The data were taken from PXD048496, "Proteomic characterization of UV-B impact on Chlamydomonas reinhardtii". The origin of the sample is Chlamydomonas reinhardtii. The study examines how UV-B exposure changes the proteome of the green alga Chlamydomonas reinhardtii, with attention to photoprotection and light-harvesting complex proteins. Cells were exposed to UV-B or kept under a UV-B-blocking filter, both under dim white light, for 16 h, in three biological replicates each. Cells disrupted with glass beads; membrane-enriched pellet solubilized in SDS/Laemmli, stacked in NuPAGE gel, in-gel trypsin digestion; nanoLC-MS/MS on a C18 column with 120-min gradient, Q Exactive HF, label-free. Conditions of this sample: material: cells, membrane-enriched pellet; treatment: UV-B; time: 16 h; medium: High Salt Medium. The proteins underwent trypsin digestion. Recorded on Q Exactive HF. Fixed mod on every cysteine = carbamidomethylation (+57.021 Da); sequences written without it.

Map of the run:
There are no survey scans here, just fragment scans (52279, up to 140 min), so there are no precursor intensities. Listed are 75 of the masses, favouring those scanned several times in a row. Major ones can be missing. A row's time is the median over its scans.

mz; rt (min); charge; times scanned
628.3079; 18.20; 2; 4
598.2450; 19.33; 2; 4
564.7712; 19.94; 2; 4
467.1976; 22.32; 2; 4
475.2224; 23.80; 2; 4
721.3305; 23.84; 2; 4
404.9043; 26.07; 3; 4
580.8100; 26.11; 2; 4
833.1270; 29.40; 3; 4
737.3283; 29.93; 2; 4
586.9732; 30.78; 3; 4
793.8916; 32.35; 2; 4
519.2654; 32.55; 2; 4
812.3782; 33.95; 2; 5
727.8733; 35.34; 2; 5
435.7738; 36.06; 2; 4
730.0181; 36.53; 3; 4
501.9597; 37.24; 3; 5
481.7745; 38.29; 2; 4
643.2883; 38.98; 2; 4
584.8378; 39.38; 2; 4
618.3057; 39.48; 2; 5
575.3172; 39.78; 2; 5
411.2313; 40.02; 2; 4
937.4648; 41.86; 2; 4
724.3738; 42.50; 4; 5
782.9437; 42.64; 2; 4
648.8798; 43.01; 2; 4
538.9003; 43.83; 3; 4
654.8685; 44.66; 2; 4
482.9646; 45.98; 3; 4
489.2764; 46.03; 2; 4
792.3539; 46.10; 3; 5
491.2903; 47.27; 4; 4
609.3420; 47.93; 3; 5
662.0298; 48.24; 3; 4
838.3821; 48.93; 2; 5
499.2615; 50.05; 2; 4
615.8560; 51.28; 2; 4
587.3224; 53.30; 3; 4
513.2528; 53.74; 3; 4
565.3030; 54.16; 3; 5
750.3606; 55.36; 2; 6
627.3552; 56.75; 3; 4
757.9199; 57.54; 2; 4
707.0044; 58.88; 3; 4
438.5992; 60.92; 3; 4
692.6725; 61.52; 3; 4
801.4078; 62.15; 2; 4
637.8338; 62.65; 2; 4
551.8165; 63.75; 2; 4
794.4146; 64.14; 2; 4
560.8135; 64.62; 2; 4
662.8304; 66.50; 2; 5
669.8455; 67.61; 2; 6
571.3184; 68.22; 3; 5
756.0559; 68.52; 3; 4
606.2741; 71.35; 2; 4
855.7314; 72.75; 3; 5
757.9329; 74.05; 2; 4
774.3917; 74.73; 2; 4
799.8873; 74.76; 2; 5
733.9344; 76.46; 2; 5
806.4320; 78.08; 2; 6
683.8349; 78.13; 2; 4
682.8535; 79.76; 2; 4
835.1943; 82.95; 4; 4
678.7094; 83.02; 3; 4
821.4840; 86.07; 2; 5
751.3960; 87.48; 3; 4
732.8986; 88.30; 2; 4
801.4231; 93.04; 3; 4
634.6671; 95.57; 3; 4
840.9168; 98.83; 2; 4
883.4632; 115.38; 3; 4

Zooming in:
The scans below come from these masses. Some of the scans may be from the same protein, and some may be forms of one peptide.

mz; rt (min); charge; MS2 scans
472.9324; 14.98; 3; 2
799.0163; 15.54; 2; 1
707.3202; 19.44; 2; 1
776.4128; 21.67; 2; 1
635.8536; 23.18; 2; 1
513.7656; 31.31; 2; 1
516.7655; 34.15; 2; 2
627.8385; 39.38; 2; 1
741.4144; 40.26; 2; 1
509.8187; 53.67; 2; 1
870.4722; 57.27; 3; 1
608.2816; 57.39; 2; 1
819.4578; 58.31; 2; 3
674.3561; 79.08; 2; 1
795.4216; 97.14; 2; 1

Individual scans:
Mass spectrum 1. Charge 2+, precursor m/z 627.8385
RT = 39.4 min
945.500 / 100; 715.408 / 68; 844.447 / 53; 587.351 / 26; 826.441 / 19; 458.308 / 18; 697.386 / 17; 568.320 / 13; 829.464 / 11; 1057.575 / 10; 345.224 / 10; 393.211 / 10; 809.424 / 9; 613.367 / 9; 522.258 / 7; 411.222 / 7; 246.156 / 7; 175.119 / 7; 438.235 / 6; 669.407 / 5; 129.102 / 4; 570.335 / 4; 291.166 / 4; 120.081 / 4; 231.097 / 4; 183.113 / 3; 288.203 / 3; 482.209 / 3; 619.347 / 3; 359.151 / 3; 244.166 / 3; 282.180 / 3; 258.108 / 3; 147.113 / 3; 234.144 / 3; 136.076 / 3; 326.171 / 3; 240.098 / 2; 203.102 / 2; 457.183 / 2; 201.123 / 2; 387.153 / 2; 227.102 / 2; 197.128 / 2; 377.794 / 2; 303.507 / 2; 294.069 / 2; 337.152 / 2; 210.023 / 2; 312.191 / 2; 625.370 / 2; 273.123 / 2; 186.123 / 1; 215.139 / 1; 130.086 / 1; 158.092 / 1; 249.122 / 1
Peptide call: (pyro)-QVVTEQELVAR
ID confidence: 0.99
Explained peaks: 175.119 [y1] | 246.156 [y2] | 345.224 [y3] | 458.308 [y4] | 587.351 [y5] | 715.408 [y6] | 844.447 [y7] | 945.500 [y8] | 411.222 [b4] | 158.092 [y1-NH3] | 826.441 [y7-H2O] | 393.211 [b4-H2O] | 522.258 [b5-H2O] | 183.113 [a2] | 282.180 [a3] | 201.123 [VT internal] | 203.102 [TE-CO internal] | 231.097 [TE internal] | 240.098 [EQ-H2O internal] | 258.108 [EQ internal] | 387.153 [EQE internal]

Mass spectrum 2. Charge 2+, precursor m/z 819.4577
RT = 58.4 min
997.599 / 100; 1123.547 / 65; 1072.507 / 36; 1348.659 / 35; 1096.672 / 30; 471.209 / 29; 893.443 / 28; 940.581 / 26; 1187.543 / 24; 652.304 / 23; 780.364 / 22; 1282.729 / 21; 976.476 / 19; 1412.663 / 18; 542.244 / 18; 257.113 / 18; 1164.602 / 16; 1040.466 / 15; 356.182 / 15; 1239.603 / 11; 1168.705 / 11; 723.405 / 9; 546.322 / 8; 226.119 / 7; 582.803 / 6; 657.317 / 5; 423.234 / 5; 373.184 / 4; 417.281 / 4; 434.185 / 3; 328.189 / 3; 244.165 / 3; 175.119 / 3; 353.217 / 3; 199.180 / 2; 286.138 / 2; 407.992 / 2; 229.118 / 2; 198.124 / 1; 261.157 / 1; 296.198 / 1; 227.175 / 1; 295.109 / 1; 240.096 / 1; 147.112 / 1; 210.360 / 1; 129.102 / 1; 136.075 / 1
Peptide call: (fo)-EVVDAVGPVVVEAAKK
ID confidence: 0.90
Explained peaks: 147.112 [y1] | 417.281 [y4] | 546.322 [y5] | 940.581 [y9] | 997.599 [y10] | 1096.672 [y11] | 1282.729 [y13] | 257.113 [b2] | 356.182 [b3] | 471.209 [b4] | 542.244 [b5] | 129.102 [y1-H2O] | 229.118 [a2] | 328.189 [a3] | 286.138 [VDA internal] | 296.198 [PVV internal] | 353.217 [VGPV internal]

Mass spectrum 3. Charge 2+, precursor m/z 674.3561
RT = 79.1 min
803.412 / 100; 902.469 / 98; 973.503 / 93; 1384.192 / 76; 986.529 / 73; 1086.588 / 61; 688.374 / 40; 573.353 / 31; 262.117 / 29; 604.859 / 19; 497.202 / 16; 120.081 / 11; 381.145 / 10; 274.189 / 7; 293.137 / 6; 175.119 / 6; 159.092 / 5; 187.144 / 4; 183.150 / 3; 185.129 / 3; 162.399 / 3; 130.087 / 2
Peptide call: FNLAVDDIWVR
ID confidence: 0.99
Explained peaks: 175.119 [y1] | 274.189 [y2] | 573.353 [y4] | 688.374 [y5] | 803.412 [y6] | 902.469 [y7] | 973.503 [y8] | 1086.588 [y9] | 262.117 [b2] | 185.129 [LA internal] | 120.081 [immonium F] | 159.092 [immonium W]

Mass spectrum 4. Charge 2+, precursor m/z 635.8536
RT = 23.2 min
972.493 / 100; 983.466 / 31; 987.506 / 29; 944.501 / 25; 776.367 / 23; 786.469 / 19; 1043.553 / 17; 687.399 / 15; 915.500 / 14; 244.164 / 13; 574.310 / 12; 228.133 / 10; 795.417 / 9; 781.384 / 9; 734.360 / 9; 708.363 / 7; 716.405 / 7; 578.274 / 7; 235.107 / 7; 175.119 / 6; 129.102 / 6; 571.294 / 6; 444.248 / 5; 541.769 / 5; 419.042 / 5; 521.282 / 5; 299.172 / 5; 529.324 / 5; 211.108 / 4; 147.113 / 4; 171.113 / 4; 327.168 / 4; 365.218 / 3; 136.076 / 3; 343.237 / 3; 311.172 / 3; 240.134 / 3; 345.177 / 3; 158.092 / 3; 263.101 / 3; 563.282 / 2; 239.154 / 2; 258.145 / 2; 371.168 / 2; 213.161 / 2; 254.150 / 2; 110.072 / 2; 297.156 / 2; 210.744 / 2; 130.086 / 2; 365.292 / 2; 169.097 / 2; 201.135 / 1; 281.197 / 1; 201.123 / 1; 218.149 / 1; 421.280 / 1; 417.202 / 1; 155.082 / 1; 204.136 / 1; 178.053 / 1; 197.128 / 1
Peptide call: LNAGEVSASVVPK
ID confidence: 0.99
Explained peaks: 147.113 [y1] | 244.164 [y2] | 343.237 [y3] | 687.399 [y7] | 786.469 [y8] | 915.500 [y9] | 1043.553 [y11] | 228.133 [b2] | 299.172 [b3] | 129.102 [y1-H2O] | 130.086 [y1-NH3] | 211.108 [b2-NH3] | 240.134 [VSA-H2O internal] | 258.145 [VSA internal] | 345.177 [VSAS internal]

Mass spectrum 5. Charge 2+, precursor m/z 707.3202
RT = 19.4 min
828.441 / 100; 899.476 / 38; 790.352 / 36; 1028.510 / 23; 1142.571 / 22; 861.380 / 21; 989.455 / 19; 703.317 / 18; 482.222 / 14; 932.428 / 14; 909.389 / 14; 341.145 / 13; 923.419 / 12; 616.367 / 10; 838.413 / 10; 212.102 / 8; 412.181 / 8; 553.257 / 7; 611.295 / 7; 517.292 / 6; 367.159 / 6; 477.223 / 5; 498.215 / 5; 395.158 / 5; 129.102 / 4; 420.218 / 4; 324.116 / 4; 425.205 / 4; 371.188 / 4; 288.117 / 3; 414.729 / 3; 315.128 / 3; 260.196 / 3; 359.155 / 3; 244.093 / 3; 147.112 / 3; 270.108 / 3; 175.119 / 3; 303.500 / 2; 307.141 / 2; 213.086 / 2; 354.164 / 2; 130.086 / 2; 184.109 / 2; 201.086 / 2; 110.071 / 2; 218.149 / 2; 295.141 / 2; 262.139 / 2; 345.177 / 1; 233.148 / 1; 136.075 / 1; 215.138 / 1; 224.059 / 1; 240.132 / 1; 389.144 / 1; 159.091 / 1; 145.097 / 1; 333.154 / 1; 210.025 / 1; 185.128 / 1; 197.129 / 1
Peptide call: (pyro)-QLEAGAASPEACAR
ID confidence: 0.90
Explained peaks: 175.119 [y1] | 477.223 [y4] | 703.317 [y6] | 790.352 [y7] | 861.380 [y8] | 932.428 [y9] | 989.455 [y10] | 354.164 [b3] | 425.205 [b4] | 482.222 [b5] | 553.257 [b6] | 197.129 [a2] | 371.188 [LEAG internal]

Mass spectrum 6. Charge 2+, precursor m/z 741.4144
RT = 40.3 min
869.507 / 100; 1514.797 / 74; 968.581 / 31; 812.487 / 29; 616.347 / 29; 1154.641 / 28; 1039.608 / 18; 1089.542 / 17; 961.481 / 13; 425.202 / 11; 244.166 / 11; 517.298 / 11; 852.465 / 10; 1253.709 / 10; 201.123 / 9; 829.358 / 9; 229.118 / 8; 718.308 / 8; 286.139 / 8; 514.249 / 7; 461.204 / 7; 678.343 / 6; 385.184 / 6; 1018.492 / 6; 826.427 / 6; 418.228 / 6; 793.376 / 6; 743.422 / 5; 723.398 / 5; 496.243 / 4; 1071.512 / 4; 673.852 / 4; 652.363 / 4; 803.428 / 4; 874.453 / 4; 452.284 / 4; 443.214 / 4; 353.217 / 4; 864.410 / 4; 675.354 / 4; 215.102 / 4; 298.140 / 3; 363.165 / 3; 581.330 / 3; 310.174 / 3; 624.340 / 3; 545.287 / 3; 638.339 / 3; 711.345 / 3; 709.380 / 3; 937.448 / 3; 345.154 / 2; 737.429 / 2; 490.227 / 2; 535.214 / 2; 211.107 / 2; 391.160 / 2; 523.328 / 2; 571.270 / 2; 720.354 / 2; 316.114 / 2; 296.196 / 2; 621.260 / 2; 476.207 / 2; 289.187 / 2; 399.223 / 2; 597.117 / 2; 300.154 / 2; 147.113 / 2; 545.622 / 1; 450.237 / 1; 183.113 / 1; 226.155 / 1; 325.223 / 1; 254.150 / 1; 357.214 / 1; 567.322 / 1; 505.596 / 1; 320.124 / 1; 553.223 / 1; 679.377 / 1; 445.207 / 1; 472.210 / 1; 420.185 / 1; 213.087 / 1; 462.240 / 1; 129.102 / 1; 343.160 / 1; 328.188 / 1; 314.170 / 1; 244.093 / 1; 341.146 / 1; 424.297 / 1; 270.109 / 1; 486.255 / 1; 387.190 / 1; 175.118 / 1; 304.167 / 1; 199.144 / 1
Peptide call: EVVDAVGPVVVEAAK
ID confidence: 0.99
Explained peaks: 147.113 [y1] | 289.187 [y3] | 418.228 [y4] | 517.298 [y5] | 812.487 [y8] | 869.507 [y9] | 968.581 [y10] | 1039.608 [y11] | 1154.641 [y12] | 1253.709 [y13] | 229.118 [b2] | 328.188 [b3] | 443.214 [b4] | 514.249 [b5] | 129.102 [y1-H2O] | 211.107 [b2-H2O] | 310.174 [b3-H2O] | 425.202 [b4-H2O] | 496.243 [b5-H2O] | 201.123 [a2] | 486.255 [a5] | 199.144 [VV internal] | 215.102 [VD internal] | 254.150 [VGP internal] | 286.139 [VDA internal] | 296.196 [PVV internal] | 300.154 [VEA internal] | 314.170 [VVD internal] | 343.160 [DAVG internal] | 353.217 [VGPV internal] | 399.223 [VVEA internal]

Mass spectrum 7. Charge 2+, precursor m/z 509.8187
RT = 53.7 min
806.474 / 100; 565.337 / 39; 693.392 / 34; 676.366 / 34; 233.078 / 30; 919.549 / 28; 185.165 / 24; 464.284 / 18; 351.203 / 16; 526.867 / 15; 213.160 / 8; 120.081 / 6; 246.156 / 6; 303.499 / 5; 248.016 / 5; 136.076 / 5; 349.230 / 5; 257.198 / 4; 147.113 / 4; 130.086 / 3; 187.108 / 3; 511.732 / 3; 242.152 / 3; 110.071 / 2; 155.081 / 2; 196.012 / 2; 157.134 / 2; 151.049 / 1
Peptide call: VLLQTLGFK
ID confidence: 0.99
Explained peaks: 147.113 [y1] | 351.203 [y3] | 464.284 [y4] | 565.337 [y5] | 693.392 [y6] | 806.474 [y7] | 919.549 [y8] | 213.160 [b2] | 130.086 [y1-NH3] | 676.366 [y6-NH3] | 185.165 [a2] | 242.152 [LQ internal] | 120.081 [immonium F]

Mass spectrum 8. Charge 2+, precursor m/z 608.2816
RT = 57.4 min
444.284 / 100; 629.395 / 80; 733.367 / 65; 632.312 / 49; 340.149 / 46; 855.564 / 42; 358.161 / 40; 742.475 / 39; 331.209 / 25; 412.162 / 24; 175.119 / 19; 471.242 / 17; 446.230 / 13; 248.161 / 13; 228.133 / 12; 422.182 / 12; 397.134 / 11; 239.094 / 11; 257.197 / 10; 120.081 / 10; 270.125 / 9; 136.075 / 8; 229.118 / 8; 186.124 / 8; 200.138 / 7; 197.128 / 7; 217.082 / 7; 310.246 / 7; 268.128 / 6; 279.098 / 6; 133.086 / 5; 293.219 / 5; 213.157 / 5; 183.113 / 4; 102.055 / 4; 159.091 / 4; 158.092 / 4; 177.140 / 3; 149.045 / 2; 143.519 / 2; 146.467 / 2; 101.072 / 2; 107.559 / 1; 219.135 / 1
Peptide call: (pyro)-QWNATWDGVR
ID confidence: 0.99
Explained peaks: 175.119 [y1] | 331.209 [y3] | 446.230 [y4] | 632.312 [y5] | 733.367 [y6] | 412.162 [b3] | 158.092 [y1-NH3] | 270.125 [a2] | 101.072 [immonium Q] | 159.091 [immonium W]

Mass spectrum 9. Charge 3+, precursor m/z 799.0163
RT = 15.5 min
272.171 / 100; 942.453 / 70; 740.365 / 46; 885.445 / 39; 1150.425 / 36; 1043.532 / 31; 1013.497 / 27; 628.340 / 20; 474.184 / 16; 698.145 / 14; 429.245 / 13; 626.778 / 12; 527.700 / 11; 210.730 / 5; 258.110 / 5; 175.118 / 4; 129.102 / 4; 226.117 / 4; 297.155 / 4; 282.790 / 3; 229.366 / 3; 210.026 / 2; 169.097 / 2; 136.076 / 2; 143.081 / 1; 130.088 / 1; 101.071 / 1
Peptide call: AADTDSGSDSSSSAAAAGGAEGALDPR picked at isotope +1
ID confidence: 0.90
Explained peaks: 175.118 [y1] | 272.171 [y2] | 628.340 [y6] | 885.445 [y9] | 942.453 [y10] | 1013.497 [y11] | 143.081 [b2] | 258.110 [b3] | 474.184 [b5] | 740.365 [y7-NH3] | 1150.425 [b13-H2O]

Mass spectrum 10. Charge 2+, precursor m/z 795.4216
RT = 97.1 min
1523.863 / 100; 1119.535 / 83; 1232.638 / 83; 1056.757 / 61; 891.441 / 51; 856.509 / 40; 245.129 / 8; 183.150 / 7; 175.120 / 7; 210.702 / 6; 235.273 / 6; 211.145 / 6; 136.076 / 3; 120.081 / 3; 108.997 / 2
Peptide call: FPILLDAVASEMQR
ID confidence: 0.90
Explained peaks: 175.120 [y1] | 891.441 [y8] | 1232.638 [y11] | 245.129 [b2] | 183.150 [PI-CO internal] | 211.145 [PI internal] | 120.081 [immonium F]

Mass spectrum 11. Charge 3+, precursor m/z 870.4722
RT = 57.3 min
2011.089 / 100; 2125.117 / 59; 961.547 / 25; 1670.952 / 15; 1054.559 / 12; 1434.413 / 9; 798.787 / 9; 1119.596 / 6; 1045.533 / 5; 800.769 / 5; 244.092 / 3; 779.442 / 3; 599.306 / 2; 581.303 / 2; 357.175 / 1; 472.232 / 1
Peptide call: (fo)-SQLKNPQDIEAQTTALQIASLRR
ID confidence: 0.40
Other candidates: other - 0.60
Explained peaks: 779.442 [y14++] | 1670.952 [y15] | 2011.089 [y18] | 2125.117 [y19] | 244.092 [b2] | 357.175 [b3] | 599.306 [b5] | 1054.559 [y19-NH3++] | 581.303 [b5-H2O]

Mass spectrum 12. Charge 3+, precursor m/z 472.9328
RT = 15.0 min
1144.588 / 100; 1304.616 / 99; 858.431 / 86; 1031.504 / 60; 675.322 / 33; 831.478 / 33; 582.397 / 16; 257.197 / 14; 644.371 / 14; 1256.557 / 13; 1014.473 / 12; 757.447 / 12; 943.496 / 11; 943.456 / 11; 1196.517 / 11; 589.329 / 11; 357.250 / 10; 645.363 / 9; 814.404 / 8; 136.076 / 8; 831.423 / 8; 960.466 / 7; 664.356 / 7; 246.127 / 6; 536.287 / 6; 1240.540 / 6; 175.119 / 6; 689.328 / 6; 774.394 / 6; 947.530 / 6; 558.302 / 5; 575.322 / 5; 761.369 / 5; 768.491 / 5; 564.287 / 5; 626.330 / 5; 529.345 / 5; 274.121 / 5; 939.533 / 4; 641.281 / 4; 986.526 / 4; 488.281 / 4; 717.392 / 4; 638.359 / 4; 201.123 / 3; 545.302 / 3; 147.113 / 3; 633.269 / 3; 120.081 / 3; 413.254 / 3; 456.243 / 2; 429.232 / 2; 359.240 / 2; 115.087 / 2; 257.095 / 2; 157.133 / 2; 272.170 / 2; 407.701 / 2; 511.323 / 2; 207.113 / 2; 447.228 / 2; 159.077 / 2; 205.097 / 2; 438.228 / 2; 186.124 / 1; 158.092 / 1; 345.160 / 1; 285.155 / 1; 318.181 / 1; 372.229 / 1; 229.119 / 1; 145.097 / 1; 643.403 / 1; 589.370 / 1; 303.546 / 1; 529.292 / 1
Peptide call: LGFIKPSEQQAAK
ID confidence: 0.99
Explained peaks: 147.113 [y1] | 145.097 [y3++] | 545.302 [y5] | 858.431 [y8] | 986.526 [y9] | 318.181 [b3] | 372.229 [b7++] | 201.123 [y2-NH3] | 413.254 [b4-H2O] | 120.081 [immonium F]

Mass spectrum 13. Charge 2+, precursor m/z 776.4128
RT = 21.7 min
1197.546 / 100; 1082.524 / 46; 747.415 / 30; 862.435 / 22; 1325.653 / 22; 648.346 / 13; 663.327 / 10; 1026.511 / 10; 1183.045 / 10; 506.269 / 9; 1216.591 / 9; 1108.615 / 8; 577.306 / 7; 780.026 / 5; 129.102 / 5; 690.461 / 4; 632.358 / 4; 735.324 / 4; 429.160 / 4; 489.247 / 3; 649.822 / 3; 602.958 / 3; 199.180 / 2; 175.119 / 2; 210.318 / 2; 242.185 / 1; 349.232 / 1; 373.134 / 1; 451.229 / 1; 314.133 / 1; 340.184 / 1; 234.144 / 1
Peptide call: ILKDGYDVAAPYAR
ID confidence: 0.99
Explained peaks: 175.119 [y1] | 506.269 [y4] | 577.306 [y5] | 648.346 [y6] | 747.415 [y7] | 862.435 [y8] | 1082.524 [y10] | 1197.546 [y11] | 1325.653 [y12] | 663.327 [y12++] | 489.247 [y4-NH3] | 199.180 [a2] | 242.185 [LK internal]

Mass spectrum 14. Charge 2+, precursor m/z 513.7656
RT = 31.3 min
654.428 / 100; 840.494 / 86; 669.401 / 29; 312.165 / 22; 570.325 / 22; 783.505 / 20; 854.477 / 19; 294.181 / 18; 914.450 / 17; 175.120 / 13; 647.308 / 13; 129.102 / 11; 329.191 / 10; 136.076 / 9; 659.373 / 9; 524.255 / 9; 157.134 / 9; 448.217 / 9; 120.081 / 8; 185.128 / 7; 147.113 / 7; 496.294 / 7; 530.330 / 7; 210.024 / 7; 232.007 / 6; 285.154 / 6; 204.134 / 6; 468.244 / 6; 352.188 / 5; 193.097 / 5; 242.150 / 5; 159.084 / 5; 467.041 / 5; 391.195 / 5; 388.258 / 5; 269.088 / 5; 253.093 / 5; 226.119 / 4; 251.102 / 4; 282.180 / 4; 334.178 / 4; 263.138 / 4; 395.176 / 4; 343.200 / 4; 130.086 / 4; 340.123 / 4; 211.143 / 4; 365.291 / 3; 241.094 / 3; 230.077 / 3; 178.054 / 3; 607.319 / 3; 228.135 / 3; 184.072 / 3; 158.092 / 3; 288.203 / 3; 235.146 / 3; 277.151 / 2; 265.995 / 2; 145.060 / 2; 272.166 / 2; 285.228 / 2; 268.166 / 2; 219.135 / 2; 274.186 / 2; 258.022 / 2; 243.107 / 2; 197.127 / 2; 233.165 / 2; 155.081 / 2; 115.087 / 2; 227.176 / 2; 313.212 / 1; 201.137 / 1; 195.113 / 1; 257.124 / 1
Peptide call: GDGGAVYIFK
ID confidence: 0.99
Explained peaks: 147.113 [y1] | 294.181 [y2] | 570.325 [y4] | 669.401 [y5] | 854.477 [y8] | 230.077 [b3] | 129.102 [y1-H2O] | 130.086 [y1-NH3] | 269.088 [b4-H2O] | 340.123 [b5-H2O] | 145.060 [a2] | 228.135 [GAV internal] | 285.154 [GGAV internal] | 334.178 [AVY internal] | 391.195 [GAVY internal] | 120.081 [immonium F] | 136.076 [immonium Y]

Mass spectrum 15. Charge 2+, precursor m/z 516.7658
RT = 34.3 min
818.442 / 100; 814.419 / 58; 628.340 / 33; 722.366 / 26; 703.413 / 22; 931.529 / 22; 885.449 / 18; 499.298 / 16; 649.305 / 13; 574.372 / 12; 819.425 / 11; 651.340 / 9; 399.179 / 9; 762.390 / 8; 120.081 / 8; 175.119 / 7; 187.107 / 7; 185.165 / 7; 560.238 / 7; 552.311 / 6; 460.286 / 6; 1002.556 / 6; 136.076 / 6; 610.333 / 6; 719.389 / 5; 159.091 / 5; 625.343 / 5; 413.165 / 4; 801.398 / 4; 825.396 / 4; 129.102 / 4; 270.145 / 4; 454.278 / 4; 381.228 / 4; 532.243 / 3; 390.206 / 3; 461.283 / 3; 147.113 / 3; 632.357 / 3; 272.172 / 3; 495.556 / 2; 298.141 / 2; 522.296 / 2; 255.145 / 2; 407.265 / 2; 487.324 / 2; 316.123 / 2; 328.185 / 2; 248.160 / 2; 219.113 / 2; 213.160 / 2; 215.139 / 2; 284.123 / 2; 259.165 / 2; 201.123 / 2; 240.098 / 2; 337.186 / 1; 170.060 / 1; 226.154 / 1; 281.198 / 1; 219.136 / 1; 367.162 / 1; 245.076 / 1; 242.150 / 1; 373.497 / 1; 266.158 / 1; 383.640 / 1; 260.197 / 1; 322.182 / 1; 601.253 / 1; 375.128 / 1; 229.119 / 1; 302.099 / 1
Peptide call: FAWEVQPR
ID confidence: 0.99
Explained peaks: 175.119 [y1] | 272.172 [y2] | 499.298 [y4] | 628.340 [y5] | 814.419 [y6] | 885.449 [y7] | 219.113 [b2] | 255.145 [y2-NH3] | 610.333 [y5-H2O] | 120.081 [immonium F] | 159.091 [immonium W]

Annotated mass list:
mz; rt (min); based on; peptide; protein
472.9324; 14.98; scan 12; LGFIKPSEQQAAK; Uncharacterized protein (A0A2K3DEJ5)
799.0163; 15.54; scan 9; AADTDSGSDSSSSAAAAGGAEGALDPR picked at isotope +1; Uncharacterized protein (A0A2K3DEJ5)
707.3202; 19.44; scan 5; (pyro)-QLEAGAASPEACAR; Uncharacterized protein (A0A2K3DEJ5)
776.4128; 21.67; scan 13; ILKDGYDVAAPYAR; Rhodanese domain-containing protein (A8JGM1)
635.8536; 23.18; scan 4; LNAGEVSASVVPK; Uncharacterized protein (A8J5T5)
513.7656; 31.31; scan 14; GDGGAVYIFK; Plastid lipid-associated protein/fibrillin conserved domain-containing protein (A8IRT4)
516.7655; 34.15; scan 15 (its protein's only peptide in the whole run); FAWEVQPR; Mitochondrial pyruvate carrier (A8I311) (rests on one peptide)
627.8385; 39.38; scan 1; (pyro)-QVVTEQELVAR; Uncharacterized protein (A8J5T5)
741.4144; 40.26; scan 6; EVVDAVGPVVVEAAK; Rhodanese domain-containing protein (A8JGM1)
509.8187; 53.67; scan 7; VLLQTLGFK; Uncharacterized protein (A8J5T5)
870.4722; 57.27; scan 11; (fo)-SQLKNPQDIEAQTTALQIASLRR (only a guess); Rhodanese domain-containing protein (A8JGM1), if the peptide is right
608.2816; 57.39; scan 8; (pyro)-QWNATWDGVR; Lhl3
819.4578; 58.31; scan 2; (fo)-EVVDAVGPVVVEAAKK; Rhodanese domain-containing protein (A8JGM1)
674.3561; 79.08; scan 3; FNLAVDDIWVR; peptidylprolyl isomerase (A8JD56)
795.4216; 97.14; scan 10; FPILLDAVASEMQR; FAD-binding domain-containing protein (A8JAG1)

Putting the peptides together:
- Scans 1, 4 and 7: 3 peptides of Uncharacterized protein (CHLRE_12g522450v5, A8J5T5). These scans cover residues 423-433, 492-500 and 1253-1265 of its 1313 residues.
- Scans 2, 6 and 13: 3 peptides of Rhodanese domain-containing protein (CHLRE_12g497300v5, A8JGM1). These scans cover residues 88-117 of its 378 residues. Scan 11 may belong here too.
- Scans 5, 9 and 12: 3 peptides of Uncharacterized protein (CHLRE_09g395880v5, A0A2K3DEJ5). These scans cover residues 415-441, 553-565 and 612-625 of its 788 residues.